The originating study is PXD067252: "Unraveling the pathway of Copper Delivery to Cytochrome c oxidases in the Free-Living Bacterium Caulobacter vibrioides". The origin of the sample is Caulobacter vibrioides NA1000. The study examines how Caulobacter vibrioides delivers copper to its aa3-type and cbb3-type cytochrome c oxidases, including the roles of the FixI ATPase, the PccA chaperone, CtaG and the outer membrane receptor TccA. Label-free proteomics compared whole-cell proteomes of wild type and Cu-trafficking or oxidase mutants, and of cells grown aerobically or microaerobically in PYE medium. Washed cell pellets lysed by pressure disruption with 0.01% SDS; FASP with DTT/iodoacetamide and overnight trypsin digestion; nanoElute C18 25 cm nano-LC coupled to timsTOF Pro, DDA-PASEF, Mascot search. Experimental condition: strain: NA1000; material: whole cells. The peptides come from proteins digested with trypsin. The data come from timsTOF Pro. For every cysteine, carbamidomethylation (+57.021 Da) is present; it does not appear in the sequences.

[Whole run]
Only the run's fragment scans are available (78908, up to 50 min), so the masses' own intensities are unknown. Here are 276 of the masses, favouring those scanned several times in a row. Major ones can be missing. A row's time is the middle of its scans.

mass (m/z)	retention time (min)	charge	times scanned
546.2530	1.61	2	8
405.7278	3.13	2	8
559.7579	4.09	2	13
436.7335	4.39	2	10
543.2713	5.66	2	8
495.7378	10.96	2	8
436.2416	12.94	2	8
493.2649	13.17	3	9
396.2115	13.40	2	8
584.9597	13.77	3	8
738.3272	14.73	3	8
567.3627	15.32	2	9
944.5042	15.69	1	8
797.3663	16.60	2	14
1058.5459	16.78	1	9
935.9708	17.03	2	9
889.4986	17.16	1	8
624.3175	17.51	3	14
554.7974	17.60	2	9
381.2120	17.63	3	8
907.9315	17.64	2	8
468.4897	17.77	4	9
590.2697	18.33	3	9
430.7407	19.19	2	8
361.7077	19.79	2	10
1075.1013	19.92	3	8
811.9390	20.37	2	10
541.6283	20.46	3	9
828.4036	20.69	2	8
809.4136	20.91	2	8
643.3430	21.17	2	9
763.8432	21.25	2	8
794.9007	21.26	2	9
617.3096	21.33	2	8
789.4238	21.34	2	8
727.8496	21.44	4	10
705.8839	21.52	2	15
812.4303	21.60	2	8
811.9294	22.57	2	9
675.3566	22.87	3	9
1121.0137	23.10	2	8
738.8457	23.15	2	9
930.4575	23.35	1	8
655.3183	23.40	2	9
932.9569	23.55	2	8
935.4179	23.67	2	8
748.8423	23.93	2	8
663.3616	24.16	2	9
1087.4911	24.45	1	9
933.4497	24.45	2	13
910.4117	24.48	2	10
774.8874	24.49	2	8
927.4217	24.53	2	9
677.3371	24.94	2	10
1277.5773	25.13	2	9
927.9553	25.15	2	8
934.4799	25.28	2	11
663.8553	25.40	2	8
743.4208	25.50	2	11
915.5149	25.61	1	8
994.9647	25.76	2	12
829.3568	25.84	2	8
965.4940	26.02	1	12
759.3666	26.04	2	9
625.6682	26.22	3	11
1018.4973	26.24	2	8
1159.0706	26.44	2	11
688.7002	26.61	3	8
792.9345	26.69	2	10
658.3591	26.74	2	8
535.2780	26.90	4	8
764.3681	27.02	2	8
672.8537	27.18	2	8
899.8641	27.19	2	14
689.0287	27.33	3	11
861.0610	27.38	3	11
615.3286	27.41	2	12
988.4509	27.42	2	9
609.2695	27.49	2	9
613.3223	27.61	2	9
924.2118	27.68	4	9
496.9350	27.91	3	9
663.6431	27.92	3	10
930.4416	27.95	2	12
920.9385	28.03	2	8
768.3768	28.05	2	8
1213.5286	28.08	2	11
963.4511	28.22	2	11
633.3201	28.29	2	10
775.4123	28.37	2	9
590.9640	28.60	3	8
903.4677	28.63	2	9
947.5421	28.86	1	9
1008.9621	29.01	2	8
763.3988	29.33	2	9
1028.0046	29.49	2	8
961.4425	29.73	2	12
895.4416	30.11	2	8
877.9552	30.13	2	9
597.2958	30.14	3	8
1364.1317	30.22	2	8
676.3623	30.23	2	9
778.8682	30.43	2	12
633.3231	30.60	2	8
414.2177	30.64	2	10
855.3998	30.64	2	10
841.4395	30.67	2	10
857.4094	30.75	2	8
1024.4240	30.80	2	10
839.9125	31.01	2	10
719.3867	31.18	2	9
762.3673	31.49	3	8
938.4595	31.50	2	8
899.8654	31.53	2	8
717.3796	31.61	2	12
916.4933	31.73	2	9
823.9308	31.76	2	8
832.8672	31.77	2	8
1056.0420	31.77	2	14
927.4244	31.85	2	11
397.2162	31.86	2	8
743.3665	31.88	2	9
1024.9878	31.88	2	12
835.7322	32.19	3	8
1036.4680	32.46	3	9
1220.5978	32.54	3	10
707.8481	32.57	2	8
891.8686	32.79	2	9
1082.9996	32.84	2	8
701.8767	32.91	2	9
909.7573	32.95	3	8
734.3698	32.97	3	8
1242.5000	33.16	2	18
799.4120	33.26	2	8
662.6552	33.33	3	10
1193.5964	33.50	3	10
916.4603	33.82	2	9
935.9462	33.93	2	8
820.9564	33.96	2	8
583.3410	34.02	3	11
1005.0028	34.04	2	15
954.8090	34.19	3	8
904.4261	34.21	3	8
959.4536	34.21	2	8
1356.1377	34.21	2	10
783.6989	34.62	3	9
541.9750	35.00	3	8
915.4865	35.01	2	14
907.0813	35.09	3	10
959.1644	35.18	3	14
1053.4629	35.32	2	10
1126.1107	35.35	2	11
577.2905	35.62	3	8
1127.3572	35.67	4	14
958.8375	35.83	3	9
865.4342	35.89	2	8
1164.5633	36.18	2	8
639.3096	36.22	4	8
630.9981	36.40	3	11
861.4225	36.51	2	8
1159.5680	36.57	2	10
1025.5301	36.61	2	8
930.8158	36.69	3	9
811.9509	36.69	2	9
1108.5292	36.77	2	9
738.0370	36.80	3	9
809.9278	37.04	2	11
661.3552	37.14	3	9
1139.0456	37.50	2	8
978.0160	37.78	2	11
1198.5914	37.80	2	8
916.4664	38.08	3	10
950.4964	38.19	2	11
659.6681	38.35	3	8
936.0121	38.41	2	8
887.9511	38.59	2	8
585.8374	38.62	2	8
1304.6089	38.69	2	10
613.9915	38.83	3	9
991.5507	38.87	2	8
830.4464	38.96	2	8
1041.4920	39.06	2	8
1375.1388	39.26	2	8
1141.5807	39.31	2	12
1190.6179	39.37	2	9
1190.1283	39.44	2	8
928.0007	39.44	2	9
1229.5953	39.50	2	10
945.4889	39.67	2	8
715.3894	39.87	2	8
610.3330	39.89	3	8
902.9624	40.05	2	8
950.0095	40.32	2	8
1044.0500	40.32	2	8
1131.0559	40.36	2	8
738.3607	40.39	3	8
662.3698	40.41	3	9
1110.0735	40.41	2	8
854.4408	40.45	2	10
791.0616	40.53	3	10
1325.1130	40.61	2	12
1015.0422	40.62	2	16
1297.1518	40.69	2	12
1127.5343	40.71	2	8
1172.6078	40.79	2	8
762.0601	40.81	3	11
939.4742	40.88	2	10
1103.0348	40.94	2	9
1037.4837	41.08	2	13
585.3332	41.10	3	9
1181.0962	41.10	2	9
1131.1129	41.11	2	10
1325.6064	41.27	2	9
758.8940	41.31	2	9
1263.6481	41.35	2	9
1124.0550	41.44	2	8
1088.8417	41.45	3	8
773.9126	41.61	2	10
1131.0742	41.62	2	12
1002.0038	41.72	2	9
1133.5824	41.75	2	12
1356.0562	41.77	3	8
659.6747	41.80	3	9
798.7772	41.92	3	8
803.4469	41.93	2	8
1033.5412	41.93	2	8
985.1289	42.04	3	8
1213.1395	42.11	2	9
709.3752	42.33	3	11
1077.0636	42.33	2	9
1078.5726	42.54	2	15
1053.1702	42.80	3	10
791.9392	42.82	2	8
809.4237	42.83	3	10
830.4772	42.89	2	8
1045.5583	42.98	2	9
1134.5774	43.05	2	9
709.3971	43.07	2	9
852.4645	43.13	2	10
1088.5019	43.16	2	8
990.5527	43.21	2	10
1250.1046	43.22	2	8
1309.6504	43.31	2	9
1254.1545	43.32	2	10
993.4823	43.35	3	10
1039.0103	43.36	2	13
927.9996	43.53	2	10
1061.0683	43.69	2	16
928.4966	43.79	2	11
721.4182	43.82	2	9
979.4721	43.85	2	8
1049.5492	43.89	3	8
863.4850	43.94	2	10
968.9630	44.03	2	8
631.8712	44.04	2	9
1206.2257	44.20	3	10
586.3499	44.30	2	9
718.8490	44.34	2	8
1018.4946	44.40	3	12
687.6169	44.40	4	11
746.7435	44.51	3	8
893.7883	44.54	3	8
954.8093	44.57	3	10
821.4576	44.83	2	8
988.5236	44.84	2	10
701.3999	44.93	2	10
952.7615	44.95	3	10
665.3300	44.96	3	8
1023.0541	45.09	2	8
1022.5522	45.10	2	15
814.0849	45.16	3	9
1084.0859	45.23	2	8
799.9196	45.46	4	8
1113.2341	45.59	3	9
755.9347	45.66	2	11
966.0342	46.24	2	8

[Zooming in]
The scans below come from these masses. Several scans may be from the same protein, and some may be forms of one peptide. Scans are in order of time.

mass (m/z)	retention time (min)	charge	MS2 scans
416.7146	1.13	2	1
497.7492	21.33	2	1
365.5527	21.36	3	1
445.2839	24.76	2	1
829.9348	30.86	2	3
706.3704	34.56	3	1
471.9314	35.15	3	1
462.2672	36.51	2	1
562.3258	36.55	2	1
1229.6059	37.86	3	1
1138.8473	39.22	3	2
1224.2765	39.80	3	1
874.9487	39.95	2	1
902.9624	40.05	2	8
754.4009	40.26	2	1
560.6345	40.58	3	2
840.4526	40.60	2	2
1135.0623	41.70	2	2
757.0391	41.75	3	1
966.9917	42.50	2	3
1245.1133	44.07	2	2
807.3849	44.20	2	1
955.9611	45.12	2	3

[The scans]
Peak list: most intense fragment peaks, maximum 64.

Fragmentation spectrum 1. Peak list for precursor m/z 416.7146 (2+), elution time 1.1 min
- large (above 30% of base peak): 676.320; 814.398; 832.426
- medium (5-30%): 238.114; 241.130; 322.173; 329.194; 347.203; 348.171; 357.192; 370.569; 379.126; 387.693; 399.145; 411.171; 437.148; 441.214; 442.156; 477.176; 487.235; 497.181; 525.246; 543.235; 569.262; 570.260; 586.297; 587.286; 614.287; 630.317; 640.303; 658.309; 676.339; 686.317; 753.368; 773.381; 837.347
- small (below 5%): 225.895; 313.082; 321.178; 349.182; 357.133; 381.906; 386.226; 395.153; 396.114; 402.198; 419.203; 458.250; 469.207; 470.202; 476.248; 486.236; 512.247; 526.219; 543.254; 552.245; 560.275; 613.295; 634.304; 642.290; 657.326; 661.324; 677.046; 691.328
Labelled peaks:
m/z 347.203: y3
m/z 476.248: y4
m/z 676.320: y6
m/z 357.192: b3
m/z 486.236: b4
m/z 587.286: b5
m/z 658.309: b6
m/z 469.207: b4-NH3
m/z 569.262: b5-H2O
m/z 570.260: b5-NH3
m/z 640.303: b6-H2O
m/z 329.194: a3
m/z 832.426: precursor
Potential peptides:
1. REAETAR [0.90]

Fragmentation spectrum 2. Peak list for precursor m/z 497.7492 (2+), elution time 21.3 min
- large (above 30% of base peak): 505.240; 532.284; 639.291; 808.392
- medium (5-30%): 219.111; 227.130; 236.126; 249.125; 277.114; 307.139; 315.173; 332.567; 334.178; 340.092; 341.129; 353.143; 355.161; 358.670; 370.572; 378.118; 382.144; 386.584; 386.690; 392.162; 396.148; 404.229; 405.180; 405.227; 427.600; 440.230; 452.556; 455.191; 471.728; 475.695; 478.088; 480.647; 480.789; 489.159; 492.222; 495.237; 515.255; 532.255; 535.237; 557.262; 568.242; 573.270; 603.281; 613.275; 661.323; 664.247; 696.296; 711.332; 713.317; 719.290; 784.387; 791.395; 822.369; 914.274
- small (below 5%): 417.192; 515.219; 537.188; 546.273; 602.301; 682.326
Labelled peaks:
m/z 404.229: y4
m/z 532.284: y5
m/z 661.323: y6
m/z 808.392: y7
m/z 334.178: b3
m/z 315.173: y3-H2O
m/z 515.255: y5-NH3
m/z 573.270: b5-H2O
m/z 405.180: int(FEQ)
Potential peptides:
1. SVFEQASAR [0.99]

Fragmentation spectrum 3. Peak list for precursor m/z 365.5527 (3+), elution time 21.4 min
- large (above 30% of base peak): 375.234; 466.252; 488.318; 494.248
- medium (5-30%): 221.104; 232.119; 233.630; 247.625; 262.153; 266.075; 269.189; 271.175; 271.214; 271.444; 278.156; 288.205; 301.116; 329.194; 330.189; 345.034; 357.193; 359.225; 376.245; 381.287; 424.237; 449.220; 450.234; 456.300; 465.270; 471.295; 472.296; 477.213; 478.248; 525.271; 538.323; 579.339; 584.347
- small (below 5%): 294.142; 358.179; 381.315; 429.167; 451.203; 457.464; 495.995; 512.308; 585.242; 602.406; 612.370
Labelled peaks:
m/z 288.205: y2
m/z 375.234: y3
m/z 488.318: y4
m/z 512.308: y8++
m/z 357.193: b3
m/z 494.248: b4
m/z 247.625: b4++
m/z 271.175: y2-NH3
m/z 471.295: y4-NH3
m/z 477.213: b4-NH3
m/z 329.194: a3
m/z 466.252: a4
Potential peptides:
1. AREHIISLR [0.99]

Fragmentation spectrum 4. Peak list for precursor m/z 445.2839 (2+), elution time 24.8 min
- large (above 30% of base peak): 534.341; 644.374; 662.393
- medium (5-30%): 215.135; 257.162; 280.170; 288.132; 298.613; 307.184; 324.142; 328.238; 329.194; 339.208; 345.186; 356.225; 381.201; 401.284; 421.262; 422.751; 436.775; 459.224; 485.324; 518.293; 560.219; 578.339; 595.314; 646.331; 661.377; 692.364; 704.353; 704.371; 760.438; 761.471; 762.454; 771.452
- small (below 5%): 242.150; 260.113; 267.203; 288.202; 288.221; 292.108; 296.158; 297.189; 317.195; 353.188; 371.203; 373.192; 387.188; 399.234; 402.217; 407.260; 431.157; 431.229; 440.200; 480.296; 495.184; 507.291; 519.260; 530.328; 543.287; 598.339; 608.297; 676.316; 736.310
Labelled peaks: -
Potential peptides: no confident match

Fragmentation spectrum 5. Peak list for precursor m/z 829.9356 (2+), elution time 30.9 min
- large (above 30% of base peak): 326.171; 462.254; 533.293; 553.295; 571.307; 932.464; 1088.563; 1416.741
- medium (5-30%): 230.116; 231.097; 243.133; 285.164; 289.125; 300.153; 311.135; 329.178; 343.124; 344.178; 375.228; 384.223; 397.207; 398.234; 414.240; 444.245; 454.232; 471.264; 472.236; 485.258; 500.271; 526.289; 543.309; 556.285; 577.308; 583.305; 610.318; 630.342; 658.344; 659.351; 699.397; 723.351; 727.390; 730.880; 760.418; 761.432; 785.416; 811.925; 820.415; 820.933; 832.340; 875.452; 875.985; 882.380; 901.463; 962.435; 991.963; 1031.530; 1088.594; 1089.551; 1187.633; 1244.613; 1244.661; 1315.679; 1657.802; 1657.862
Labelled peaks:
m/z 375.228: y3
m/z 462.254: y4
m/z 533.293: y5
m/z 760.418: y7
m/z 875.452: y8
m/z 932.464: y9
m/z 1031.530: y10
m/z 1088.563: y11
m/z 1187.633: y12
m/z 1244.661: y13
m/z 1315.679: y14
m/z 658.344: y14++
m/z 1416.741: y15
m/z 243.133: b2
m/z 344.178: b3
m/z 472.236: b5
m/z 571.307: b6
m/z 727.390: b8
m/z 444.245: y4-H2O
m/z 326.171: b3-H2O
m/z 397.207: b4-H2O
m/z 454.232: b5-H2O
m/z 553.295: b6-H2O
m/z 610.318: b7-H2O
m/z 543.309: a6
m/z 699.397: a8
m/z 820.933: precursor-H2O++
m/z 231.097: int(ET)
m/z 329.178: int(TAGV)
Potential peptides:
1. LETAGVGVGDQVASVEK [0.99]

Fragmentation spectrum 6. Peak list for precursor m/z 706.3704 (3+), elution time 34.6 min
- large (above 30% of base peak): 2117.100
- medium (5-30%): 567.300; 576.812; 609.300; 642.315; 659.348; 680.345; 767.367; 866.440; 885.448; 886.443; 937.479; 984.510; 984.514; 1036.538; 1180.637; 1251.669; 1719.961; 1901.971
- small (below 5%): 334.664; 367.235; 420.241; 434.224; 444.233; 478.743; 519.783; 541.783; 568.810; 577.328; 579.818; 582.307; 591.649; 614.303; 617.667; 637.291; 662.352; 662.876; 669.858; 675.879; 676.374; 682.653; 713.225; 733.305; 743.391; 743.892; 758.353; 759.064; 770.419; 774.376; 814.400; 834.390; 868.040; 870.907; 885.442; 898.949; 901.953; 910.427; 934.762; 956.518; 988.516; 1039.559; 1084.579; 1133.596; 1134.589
Labelled peaks:
m/z 609.300: y5
m/z 680.345: y6
m/z 767.367: y7
m/z 866.440: y8
m/z 937.479: y9
m/z 1036.538: y10
m/z 1133.596: y11
m/z 567.300: y11++
m/z 642.315: b5
m/z 770.419: b6
m/z 885.442: b7
m/z 984.510: b8
m/z 1180.637: b10
m/z 1251.669: b11
m/z 675.879: b12++
m/z 434.224: b7-H2O++
m/z 582.307: b10-NH3++
m/z 898.949: b17-NH3++
m/z 956.518: a8
m/z 2117.100: precursor
m/z 367.235: int(VPVA)
m/z 1134.589: y11 isotope
Potential peptides:
1. REENLKDVPVAVSAFSAER [0.99]

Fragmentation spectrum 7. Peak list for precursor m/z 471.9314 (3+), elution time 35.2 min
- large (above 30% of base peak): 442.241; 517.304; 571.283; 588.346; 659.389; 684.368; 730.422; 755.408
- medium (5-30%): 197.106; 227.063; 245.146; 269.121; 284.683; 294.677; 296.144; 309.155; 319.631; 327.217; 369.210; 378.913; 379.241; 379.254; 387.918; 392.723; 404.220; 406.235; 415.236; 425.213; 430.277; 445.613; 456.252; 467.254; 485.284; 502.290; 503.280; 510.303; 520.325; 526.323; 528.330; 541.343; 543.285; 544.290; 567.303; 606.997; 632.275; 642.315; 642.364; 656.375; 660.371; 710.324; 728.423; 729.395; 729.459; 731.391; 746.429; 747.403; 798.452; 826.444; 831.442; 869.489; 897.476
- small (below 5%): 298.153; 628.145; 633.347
Labelled peaks:
m/z 404.220: y3
m/z 517.304: y4
m/z 588.346: y5
m/z 294.677: y5++
m/z 659.389: y6
m/z 730.422: y7
m/z 544.290: y10++
m/z 327.217: b3
m/z 442.241: b4
m/z 571.283: b5
m/z 684.368: b6
m/z 755.408: b7
m/z 826.444: b8
m/z 897.476: b9
m/z 642.364: y6-NH3
m/z 197.106: b2-NH3
m/z 425.213: b4-NH3
m/z 543.285: a5
m/z 656.375: a6
m/z 798.452: a8
m/z 869.489: a9
Potential peptides:
1. GRIDEIAAALQTR [0.99]

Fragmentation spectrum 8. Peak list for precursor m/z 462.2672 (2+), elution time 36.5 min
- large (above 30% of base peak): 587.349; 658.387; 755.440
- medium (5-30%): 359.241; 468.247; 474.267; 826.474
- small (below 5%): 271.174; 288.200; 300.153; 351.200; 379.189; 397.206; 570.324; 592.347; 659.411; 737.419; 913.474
Labelled peaks:
m/z 288.200: y2
m/z 359.241: y3
m/z 474.267: y4
m/z 587.349: y5
m/z 658.387: y6
m/z 755.440: y7
m/z 826.474: y8
m/z 271.174: y2-NH3
m/z 570.324: y5-NH3
m/z 300.153: int(ALD)
m/z 397.206: int(PALD)
m/z 468.247: int(PALDA)
Potential peptides:
1. PAPALDAIR [0.99]

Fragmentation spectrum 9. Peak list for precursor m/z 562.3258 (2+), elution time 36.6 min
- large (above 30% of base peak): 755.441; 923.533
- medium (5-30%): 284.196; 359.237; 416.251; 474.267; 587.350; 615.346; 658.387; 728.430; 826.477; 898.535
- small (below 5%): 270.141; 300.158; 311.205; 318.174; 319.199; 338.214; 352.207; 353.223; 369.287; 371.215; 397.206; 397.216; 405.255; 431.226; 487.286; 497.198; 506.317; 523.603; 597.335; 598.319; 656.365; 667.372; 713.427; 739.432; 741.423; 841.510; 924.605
Relative to scan 8, the neutral mass is about 200.12 Da heavier. Recurring here: that scan's y3, y4, y5, y6, y7 and y8.
Labelled peaks:
m/z 359.237: y3
m/z 474.267: y4
m/z 587.350: y5
m/z 658.387: y6
m/z 755.441: y7
m/z 826.477: y8
m/z 923.533: y9
m/z 397.206: int(PALD)
Potential peptides:
1. SIPAPALDAIR [0.99]
Further peaks fit a co-eluting peptide: LIGLIQAPATK, 2+, precursor 562.85. Ions: b3 284.196, y3 319.199, y4 416.251, y5 487.286, y6 615.346, y7 728.430, y8 841.510, y9 898.535

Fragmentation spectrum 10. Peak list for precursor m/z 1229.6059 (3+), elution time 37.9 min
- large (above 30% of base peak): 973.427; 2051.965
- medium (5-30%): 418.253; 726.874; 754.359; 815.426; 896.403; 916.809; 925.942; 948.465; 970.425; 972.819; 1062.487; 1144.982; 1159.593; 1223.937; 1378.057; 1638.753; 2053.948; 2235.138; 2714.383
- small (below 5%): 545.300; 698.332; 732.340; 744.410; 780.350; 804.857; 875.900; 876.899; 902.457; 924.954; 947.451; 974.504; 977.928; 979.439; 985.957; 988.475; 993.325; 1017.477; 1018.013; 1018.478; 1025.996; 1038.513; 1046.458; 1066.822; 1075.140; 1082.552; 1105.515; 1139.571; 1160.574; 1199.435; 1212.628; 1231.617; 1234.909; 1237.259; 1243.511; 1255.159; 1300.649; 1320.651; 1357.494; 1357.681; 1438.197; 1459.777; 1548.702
Labelled peaks:
m/z 545.300: y5
m/z 744.410: y7
m/z 815.426: y8
m/z 902.457: y9
m/z 1159.593: y12
m/z 1082.552: y23++
m/z 2235.138: y24
m/z 2714.383: y29
m/z 1357.681: y29++
m/z 698.332: b7
m/z 973.427: b10
m/z 1300.649: y28-NH3++
m/z 1223.937: precursor-NH3+++
Potential peptides:
1. SSSPPELM(ox)GAPPPSTAPAQDGLLGGPVADASAQAQAQAK [0.60]

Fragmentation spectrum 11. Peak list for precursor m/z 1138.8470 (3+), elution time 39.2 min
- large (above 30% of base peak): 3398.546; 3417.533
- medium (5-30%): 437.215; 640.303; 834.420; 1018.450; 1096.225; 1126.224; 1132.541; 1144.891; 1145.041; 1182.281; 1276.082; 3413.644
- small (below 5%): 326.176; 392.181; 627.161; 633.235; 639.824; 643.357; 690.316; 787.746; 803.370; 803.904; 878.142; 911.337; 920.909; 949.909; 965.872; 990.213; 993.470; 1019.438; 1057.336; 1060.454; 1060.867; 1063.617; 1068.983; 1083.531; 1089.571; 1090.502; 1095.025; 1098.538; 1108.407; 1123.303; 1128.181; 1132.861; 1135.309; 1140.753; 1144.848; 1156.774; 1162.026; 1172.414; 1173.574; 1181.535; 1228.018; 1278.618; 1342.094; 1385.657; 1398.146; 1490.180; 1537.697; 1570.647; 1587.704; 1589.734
Labelled peaks:
m/z 437.215: y3
m/z 1181.535: y10
m/z 1278.618: y11
m/z 690.316: y12++
m/z 803.370: b13++
m/z 1018.450: b17++
m/z 1068.983: b18++
m/z 326.176: b3-NH3
m/z 1060.454: b18-NH3++
m/z 1132.861: precursor-H2O+++
Potential peptides:
1. LQTDYIDLYQSHQDDAETPQDETLSAFDR [0.60]

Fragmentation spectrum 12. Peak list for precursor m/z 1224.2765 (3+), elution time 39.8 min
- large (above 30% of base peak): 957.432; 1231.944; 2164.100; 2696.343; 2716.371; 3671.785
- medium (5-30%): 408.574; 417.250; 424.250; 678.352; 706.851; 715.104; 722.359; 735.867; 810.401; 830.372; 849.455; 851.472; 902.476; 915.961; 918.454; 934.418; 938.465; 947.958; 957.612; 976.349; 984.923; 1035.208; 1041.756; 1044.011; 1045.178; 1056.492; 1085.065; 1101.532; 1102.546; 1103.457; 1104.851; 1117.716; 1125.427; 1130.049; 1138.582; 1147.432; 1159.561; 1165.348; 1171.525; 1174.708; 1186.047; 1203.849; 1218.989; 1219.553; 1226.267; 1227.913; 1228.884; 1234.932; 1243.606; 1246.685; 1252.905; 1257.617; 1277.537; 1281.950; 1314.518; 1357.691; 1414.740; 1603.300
Labelled peaks:
m/z 417.250: y4
m/z 902.476: y9
m/z 1159.561: y12
m/z 678.352: y14++
m/z 706.851: y15++
m/z 2164.100: y23
m/z 1357.691: y29++
m/z 957.432: b10
m/z 2696.343: y29-H2O
Potential peptides:
1. SSSPPELMGAPPPSTAPAQDGLLGGPVADASAQAQAQAK [0.60]

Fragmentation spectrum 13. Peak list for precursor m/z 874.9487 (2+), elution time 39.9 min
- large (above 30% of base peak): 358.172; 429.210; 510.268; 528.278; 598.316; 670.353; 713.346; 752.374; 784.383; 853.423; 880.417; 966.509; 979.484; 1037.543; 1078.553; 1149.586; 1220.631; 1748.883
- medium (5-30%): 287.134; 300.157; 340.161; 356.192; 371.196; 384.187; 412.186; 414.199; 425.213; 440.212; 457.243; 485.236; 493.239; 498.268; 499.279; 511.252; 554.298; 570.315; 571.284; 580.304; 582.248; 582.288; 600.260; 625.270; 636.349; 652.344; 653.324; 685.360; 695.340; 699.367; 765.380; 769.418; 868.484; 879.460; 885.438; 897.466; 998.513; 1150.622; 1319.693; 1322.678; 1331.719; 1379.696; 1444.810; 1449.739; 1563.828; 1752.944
Labelled peaks:
m/z 425.213: y3
m/z 752.374: y6
m/z 853.423: y7
m/z 966.509: y8
m/z 1037.543: y9
m/z 1150.622: y10
m/z 1322.678: y12
m/z 1379.696: y13
m/z 1563.828: y15
m/z 510.268: y9-H2O++
m/z 653.324: y12-NH3++
m/z 582.248: b7-NH3
m/z 695.340: b8-NH3
m/z 879.460: b10-NH3
m/z 300.157: int(DLA)
Potential peptides:
1. GQLAGGDLAITPMVSYR [0.99]
Further peaks fit a co-eluting peptide: ATNAAVAAVVDESQVFR, 2+, precursor 874.45. Ions: b3 287.134, b4 358.172, b5 429.210, b6 528.278, y5 636.349, b8 670.353, b9 769.418, b10 868.484, y7 880.417, y8 979.484, y9 1078.553, y10 1149.586, y11 1220.631, y12 1319.693

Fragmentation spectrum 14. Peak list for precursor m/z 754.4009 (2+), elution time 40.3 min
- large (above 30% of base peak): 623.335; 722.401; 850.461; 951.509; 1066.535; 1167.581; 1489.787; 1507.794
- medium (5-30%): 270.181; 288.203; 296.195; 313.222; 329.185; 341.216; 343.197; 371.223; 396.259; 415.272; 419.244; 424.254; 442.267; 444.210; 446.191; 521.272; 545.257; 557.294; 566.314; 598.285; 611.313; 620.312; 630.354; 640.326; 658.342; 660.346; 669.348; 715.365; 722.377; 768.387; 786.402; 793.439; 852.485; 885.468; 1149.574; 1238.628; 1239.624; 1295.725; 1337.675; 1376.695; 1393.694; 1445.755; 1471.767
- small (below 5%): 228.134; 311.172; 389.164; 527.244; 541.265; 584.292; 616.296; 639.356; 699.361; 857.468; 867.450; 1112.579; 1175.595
Labelled peaks:
m/z 288.203: y2
m/z 419.244: y3
m/z 566.314: y4
m/z 623.335: y5
m/z 722.401: y6
m/z 793.439: y7
m/z 850.461: y8
m/z 951.509: y9
m/z 1066.535: y10
m/z 1167.581: y11
m/z 584.292: y11++
m/z 1238.628: y12
m/z 1337.675: y13
m/z 669.348: y13++
m/z 270.181: b3
m/z 341.216: b4
m/z 442.267: b5
m/z 557.294: b6
m/z 658.342: b7
m/z 715.365: b8
m/z 786.402: b9
m/z 885.468: b10
m/z 1149.574: y11-H2O
m/z 660.346: y13-H2O++
m/z 1376.695: y14-H2O
m/z 424.254: b5-H2O
m/z 640.326: b7-H2O
m/z 768.387: b9-H2O
m/z 867.450: b10-H2O
m/z 313.222: a4
m/z 857.468: a10
m/z 1507.794: precursor
m/z 228.134: int(GVA)
m/z 329.185: int(GVAT)
m/z 389.164: int(ATDT)
m/z 1239.624: y12 isotope
Potential peptides:
1. LGVATDTGAVGFMIR [0.99]

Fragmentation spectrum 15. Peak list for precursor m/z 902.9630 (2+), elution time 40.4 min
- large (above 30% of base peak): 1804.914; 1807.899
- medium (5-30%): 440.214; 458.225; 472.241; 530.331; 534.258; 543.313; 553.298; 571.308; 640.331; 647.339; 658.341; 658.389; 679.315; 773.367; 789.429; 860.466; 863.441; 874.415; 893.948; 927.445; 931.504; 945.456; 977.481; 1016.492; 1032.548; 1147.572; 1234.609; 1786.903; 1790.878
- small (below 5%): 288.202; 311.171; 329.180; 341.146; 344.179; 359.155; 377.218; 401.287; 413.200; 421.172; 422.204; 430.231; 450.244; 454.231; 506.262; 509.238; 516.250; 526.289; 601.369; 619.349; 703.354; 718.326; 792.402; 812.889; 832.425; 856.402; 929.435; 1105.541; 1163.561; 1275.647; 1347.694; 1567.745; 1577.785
Labelled peaks:
m/z 288.202: y2
m/z 401.287: y3
m/z 530.331: y4
m/z 601.369: y5
m/z 658.389: y6
m/z 789.429: y7
m/z 860.466: y8
m/z 931.504: y9
m/z 1032.548: y10
m/z 1147.572: y11
m/z 1234.609: y12
m/z 1347.694: y13
m/z 1577.785: y15
m/z 329.180: b4
m/z 458.225: b5
m/z 571.308: b6
m/z 658.341: b7
m/z 773.367: b8
m/z 874.415: b9
m/z 945.456: b10
m/z 1016.492: b11
m/z 311.171: b4-H2O
m/z 440.214: b5-H2O
m/z 553.298: b6-H2O
m/z 640.331: b7-H2O
m/z 856.402: b9-H2O
m/z 927.445: b10-H2O
m/z 430.231: a5
m/z 543.313: a6
m/z 893.948: precursor-H2O++
m/z 1804.914: precursor
m/z 344.179: int(TEL)
m/z 359.155: int(GATE)
Potential peptides:
1. VGATELSDTAAMGAEILR [0.99]

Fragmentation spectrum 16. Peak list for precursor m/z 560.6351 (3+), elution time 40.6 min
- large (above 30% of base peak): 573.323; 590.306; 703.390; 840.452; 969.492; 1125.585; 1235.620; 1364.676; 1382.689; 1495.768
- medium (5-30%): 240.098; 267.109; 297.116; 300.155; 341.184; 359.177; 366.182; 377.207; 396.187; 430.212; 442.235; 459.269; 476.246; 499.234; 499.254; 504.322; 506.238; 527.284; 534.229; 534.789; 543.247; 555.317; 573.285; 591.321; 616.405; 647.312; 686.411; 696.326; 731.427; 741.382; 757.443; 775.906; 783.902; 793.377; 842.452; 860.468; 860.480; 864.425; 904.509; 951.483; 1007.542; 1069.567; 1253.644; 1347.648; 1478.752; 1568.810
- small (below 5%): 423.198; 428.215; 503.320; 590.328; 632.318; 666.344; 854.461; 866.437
Labelled peaks:
m/z 459.269: y4
m/z 590.306: y5
m/z 703.390: y6
m/z 969.492: y8
m/z 534.789: y9++
m/z 1125.585: y10
m/z 1253.644: y11
m/z 1382.689: y12
m/z 1495.768: y13
m/z 783.902: y14++
m/z 555.317: b5
m/z 840.452: b8
m/z 442.235: y4-NH3
m/z 573.285: y5-NH3
m/z 951.483: y8-H2O
m/z 476.246: y8-H2O++
m/z 1235.620: y11-H2O
m/z 1364.676: y12-H2O
m/z 1478.752: y13-NH3
m/z 267.109: int(EH)
m/z 359.177: int(LMN)
m/z 423.198: int(GVEH)
m/z 428.215: int(IEQG)
m/z 430.212: int(LMNA)
Potential peptides:
1. IAIEQGVEHLMNAVR [0.99]
Further peaks fit a co-eluting peptide: LFEDLAALTK, 2+, precursor 560.82. Ions: y5 503.320, y6 616.405, y7 731.427, y8 860.468, y9 1007.542

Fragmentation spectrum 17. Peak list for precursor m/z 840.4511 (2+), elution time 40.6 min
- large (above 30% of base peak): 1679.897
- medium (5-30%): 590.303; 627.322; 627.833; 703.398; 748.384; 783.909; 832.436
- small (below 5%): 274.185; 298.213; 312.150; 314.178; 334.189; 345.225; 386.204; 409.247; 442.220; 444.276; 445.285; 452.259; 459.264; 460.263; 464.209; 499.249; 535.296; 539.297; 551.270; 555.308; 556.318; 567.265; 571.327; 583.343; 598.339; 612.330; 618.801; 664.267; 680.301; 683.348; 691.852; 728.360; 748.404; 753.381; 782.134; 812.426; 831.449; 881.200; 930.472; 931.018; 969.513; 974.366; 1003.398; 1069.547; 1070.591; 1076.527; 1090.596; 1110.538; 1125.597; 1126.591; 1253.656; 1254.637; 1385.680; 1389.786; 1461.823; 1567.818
The same neutral mass as scan 16, in a different charge state and at about the same time. The peaks in common include that scan's b5, y4, y5, y6, y10, y11 and y14++.
Labelled peaks:
m/z 274.185: y2
m/z 345.225: y3
m/z 459.264: y4
m/z 590.303: y5
m/z 703.398: y6
m/z 1125.597: y10
m/z 1253.656: y11
m/z 627.322: y11++
m/z 691.852: y12++
m/z 748.384: y13++
m/z 783.909: y14++
m/z 298.213: b3
m/z 555.308: b5
m/z 612.330: b6
m/z 1090.596: b10
m/z 753.381: b14++
m/z 618.801: y11-NH3++
m/z 409.247: b4-H2O
m/z 831.449: precursor-H2O++
m/z 1679.897: precursor
m/z 1126.591: y10 isotope
Potential peptides:
1. IAIEQGVEHLMNAVR [0.98]

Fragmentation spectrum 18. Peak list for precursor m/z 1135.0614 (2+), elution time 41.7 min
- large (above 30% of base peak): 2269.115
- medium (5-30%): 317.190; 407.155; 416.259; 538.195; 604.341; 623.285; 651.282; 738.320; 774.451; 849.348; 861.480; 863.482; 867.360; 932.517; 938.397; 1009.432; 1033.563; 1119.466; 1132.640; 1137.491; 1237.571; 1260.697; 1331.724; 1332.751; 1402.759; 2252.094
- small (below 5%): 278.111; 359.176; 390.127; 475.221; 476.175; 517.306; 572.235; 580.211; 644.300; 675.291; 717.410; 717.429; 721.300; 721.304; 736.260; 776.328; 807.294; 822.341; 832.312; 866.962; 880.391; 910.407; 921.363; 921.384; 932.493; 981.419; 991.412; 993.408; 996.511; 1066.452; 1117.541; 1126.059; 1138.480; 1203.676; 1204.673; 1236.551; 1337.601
Labelled peaks:
m/z 317.190: y3
m/z 416.259: y4
m/z 517.306: y5
m/z 604.341: y6
m/z 717.429: y7
m/z 774.451: y8
m/z 861.480: y9
m/z 932.517: y10
m/z 1033.563: y11
m/z 1132.640: y12
m/z 1203.676: y13
m/z 1260.697: y14
m/z 1331.724: y15
m/z 1402.759: y16
m/z 996.511: y21++
m/z 278.111: b2
m/z 407.155: b3
m/z 538.195: b4
m/z 651.282: b5
m/z 738.320: b6
m/z 867.360: b7
m/z 938.397: b8
m/z 1009.432: b9
m/z 1066.452: b10
m/z 1137.491: b11
m/z 1236.551: b12
m/z 1337.601: b13
m/z 390.127: b3-NH3
m/z 721.300: b6-NH3
m/z 849.348: b7-H2O
m/z 921.363: b8-NH3
m/z 991.412: b9-H2O
m/z 1119.466: b11-H2O
m/z 623.285: a5
m/z 1126.059: precursor-H2O++
m/z 2269.115: precursor
m/z 1204.673: y13 isotope
Potential peptides:
1. NYEMLSEAAGAVTASGISTVAAR [0.99]

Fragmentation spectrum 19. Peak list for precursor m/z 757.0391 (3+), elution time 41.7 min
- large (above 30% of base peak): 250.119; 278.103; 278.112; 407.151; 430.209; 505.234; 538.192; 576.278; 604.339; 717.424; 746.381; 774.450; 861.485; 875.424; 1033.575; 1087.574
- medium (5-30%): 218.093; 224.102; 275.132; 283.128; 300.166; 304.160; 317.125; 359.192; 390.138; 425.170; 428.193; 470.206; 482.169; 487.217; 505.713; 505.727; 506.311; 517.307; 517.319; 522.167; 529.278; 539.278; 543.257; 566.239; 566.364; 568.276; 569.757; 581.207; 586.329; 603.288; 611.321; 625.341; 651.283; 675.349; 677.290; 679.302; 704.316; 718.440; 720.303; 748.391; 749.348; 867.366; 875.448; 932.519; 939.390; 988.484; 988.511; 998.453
The same neutral mass as scan 18, at another charge and at about the same time. Recurring here: that scan's b7, y5, y6, y7, y8, y9, y10 and y11.
Labelled peaks:
m/z 517.307: y5
m/z 604.339: y6
m/z 717.424: y7
m/z 774.450: y8
m/z 861.485: y9
m/z 932.519: y10
m/z 1033.575: y11
m/z 278.112: b2
m/z 407.151: b3
m/z 538.192: b4
m/z 651.283: b5
m/z 867.366: b7
m/z 300.166: y3-NH3
m/z 586.329: y6-H2O
m/z 720.303: b6-H2O
m/z 250.119: a2
m/z 359.192: int(VTAS)
Potential peptides:
1. NYEMLSEAAGAVTASGISTVAAR [0.99]

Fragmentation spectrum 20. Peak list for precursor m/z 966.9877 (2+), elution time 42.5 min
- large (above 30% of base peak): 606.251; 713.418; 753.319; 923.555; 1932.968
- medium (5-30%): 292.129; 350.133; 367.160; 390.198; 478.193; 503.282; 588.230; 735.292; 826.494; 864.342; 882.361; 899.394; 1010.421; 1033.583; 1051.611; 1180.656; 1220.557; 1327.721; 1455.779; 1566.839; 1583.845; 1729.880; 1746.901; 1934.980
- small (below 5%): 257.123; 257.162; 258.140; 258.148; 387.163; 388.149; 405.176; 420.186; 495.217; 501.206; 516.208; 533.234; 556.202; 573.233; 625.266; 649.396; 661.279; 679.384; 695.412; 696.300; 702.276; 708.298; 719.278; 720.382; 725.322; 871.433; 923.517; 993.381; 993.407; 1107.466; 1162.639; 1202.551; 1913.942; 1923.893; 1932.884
Labelled peaks:
m/z 390.198: y3
m/z 503.282: y4
m/z 713.418: y6
m/z 826.494: y7
m/z 923.555: y8
m/z 1051.611: y9
m/z 1180.656: y10
m/z 1327.721: y11
m/z 1455.779: y12
m/z 1583.845: y13
m/z 1746.901: y14
m/z 350.133: b3
m/z 478.193: b4
m/z 606.251: b5
m/z 753.319: b6
m/z 882.361: b7
m/z 1010.421: b8
m/z 1107.466: b9
m/z 1220.557: b10
m/z 257.162: y2-H2O
m/z 258.148: y2-NH3
m/z 695.412: y6-H2O
m/z 1162.639: y10-H2O
m/z 1729.880: y14-NH3
m/z 1202.551: b10-H2O
m/z 725.322: a6
m/z 1932.968: precursor
m/z 257.123: int(QQ)
m/z 292.129: int(YQ)
m/z 387.163: int(QFE-H2O)
m/z 405.176: int(QFE)
m/z 420.186: int(YQQ)
m/z 533.234: int(QQFE)
m/z 649.396: int(PLPLLD)
Potential peptides:
1. DAYQQFEQPLPLLDQK [0.99]

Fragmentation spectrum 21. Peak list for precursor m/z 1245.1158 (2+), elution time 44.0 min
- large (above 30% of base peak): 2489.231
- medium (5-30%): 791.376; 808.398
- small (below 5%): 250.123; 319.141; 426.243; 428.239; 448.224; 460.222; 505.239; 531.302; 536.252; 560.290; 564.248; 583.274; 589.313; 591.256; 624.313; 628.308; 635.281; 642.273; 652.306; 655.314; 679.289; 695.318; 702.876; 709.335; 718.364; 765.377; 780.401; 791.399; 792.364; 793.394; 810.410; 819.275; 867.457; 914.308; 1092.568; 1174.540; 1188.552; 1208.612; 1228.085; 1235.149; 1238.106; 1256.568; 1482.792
Labelled peaks:
m/z 426.243: y4
m/z 589.313: y5
m/z 793.394: y7
m/z 1092.568: y10
m/z 1188.552: y22++
m/z 505.239: b5
m/z 652.306: b6
m/z 709.335: b7
m/z 808.398: b8
m/z 635.281: b6-NH3
m/z 791.376: b8-NH3
m/z 624.313: a6
m/z 780.401: a8
m/z 319.141: int(NFG)
Potential peptides:
1. IGGYNFGVPTYNNSVIGFYGPPR [0.90]

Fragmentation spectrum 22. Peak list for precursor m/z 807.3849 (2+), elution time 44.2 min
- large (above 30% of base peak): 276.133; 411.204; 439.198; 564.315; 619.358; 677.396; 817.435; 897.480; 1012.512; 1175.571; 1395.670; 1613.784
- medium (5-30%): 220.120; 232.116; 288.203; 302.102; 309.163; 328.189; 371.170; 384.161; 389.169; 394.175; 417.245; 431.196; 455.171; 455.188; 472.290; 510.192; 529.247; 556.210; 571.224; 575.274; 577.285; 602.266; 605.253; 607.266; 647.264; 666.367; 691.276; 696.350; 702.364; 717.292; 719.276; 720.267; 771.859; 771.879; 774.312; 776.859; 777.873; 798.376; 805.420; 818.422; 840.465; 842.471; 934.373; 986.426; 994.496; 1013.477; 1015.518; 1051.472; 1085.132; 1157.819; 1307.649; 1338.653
Labelled peaks:
m/z 288.203: y2
m/z 417.245: y3
m/z 564.315: y4
m/z 677.396: y5
m/z 840.465: y6
m/z 897.480: y7
m/z 1012.512: y8
m/z 1175.571: y9
m/z 1338.653: y10
m/z 1395.670: y11
m/z 771.859: y12++
m/z 276.133: b3
m/z 439.198: b4
m/z 602.266: b5
m/z 717.292: b6
m/z 774.312: b7
m/z 994.496: y8-H2O
m/z 411.204: a4
m/z 798.376: precursor-H2O++
Potential peptides:
1. AFGYYDGYLFEIR [0.99]

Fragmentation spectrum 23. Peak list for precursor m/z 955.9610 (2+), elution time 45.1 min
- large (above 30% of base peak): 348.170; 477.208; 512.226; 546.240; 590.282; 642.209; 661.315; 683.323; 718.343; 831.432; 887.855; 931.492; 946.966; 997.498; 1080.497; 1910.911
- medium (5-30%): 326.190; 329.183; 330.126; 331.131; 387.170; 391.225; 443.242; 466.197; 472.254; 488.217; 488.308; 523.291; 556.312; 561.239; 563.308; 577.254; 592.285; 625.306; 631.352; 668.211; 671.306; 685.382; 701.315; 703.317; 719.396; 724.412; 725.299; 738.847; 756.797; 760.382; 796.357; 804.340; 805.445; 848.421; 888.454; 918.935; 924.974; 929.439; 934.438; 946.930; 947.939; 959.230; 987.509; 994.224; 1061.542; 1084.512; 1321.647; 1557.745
Labelled peaks:
m/z 577.254: y5
m/z 1080.497: y10
m/z 1321.647: y12
m/z 661.315: y12++
m/z 330.126: b3
m/z 590.282: b5
m/z 718.343: b6
m/z 831.432: b7
m/z 888.454: b8
m/z 987.509: b9
m/z 701.315: b6-NH3
m/z 946.966: precursor-H2O++
m/z 1910.911: precursor
Potential peptides:
1. AEEFLQLGVEAFETGDR [0.90]

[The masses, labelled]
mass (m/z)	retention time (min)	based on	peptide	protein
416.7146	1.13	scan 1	REAETAR	tipN
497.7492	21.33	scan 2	SVFEQASAR	tipN
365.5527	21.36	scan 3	AREHIISLR	tipN
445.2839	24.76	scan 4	unknown	-
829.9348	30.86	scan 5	LETAGVGVGDQVASVEK	tipN
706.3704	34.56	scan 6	REENLKDVPVAVSAFSAER	TonB-dependent receptor (A0A0H3C5N1)
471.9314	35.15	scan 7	GRIDEIAAALQTR	tipN
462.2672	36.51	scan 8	PAPALDAIR	ATP phosphoribosyltransferase regulatory subunit (A0A0H3CDV1)
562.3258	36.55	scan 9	SIPAPALDAIR	ATP phosphoribosyltransferase regulatory subunit (A0A0H3CDV1)
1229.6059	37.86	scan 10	SSSPPELM(ox)GAPPPSTAPAQDGLLGGPVADASAQAQAQAK (uncertain)	stpX, if the peptide is right
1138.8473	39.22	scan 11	LQTDYIDLYQSHQDDAETPQDETLSAFDR (uncertain)	Aldo-keto reductase (A0A0H3CBB2), if the peptide is right
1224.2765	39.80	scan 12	SSSPPELMGAPPPSTAPAQDGLLGGPVADASAQAQAQAK (uncertain)	stpX, if the peptide is right
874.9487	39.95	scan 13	GQLAGGDLAITPMVSYR	a variant or close relative of TonB-dependent receptor (A0A0H3C5N1)
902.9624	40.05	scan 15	VGATELSDTAAMGAEILR	tipN
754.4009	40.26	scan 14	LGVATDTGAVGFMIR	ATP phosphoribosyltransferase regulatory subunit (A0A0H3CDV1)
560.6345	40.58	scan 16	IAIEQGVEHLMNAVR	tipN
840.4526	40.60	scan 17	IAIEQGVEHLMNAVR	tipN
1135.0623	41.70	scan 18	NYEMLSEAAGAVTASGISTVAAR	tipN
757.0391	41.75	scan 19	NYEMLSEAAGAVTASGISTVAAR	tipN
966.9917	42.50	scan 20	DAYQQFEQPLPLLDQK	TonB-dependent receptor (A0A0H3C5N1)
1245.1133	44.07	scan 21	IGGYNFGVPTYNNSVIGFYGPPR	TonB-dependent receptor (A0A0H3C5N1)
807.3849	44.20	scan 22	AFGYYDGYLFEIR	ATP phosphoribosyltransferase regulatory subunit (A0A0H3CDV1)
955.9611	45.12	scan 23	AEEFLQLGVEAFETGDR	ATP phosphoribosyltransferase regulatory subunit (A0A0H3CDV1)

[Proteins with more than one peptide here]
- Scans 1, 2, 3, 5, 7, 15, 16, 17, 18 and 19: 8 peptides of Polar localization protein TipN (tipN, A0A0H3C899). These scans cover residues 72-78, 256-264, 374-390, 433-450, 617-631, 651-673, 724-732 and 789-801 of its 882 residues.
- Scans 6, 13, 20 and 21: 4 peptides of TonB-dependent receptor (CCNA_00338, A0A0H3C5N1) or of its close relatives.
- Scans 8, 9, 14, 22 and 23: 5 peptides of ATP phosphoribosyltransferase regulatory subunit (CCNA_03627, A0A0H3CDV1). These scans cover residues 16-26, 112-128, 327-339 and 362-376 of its 386 residues.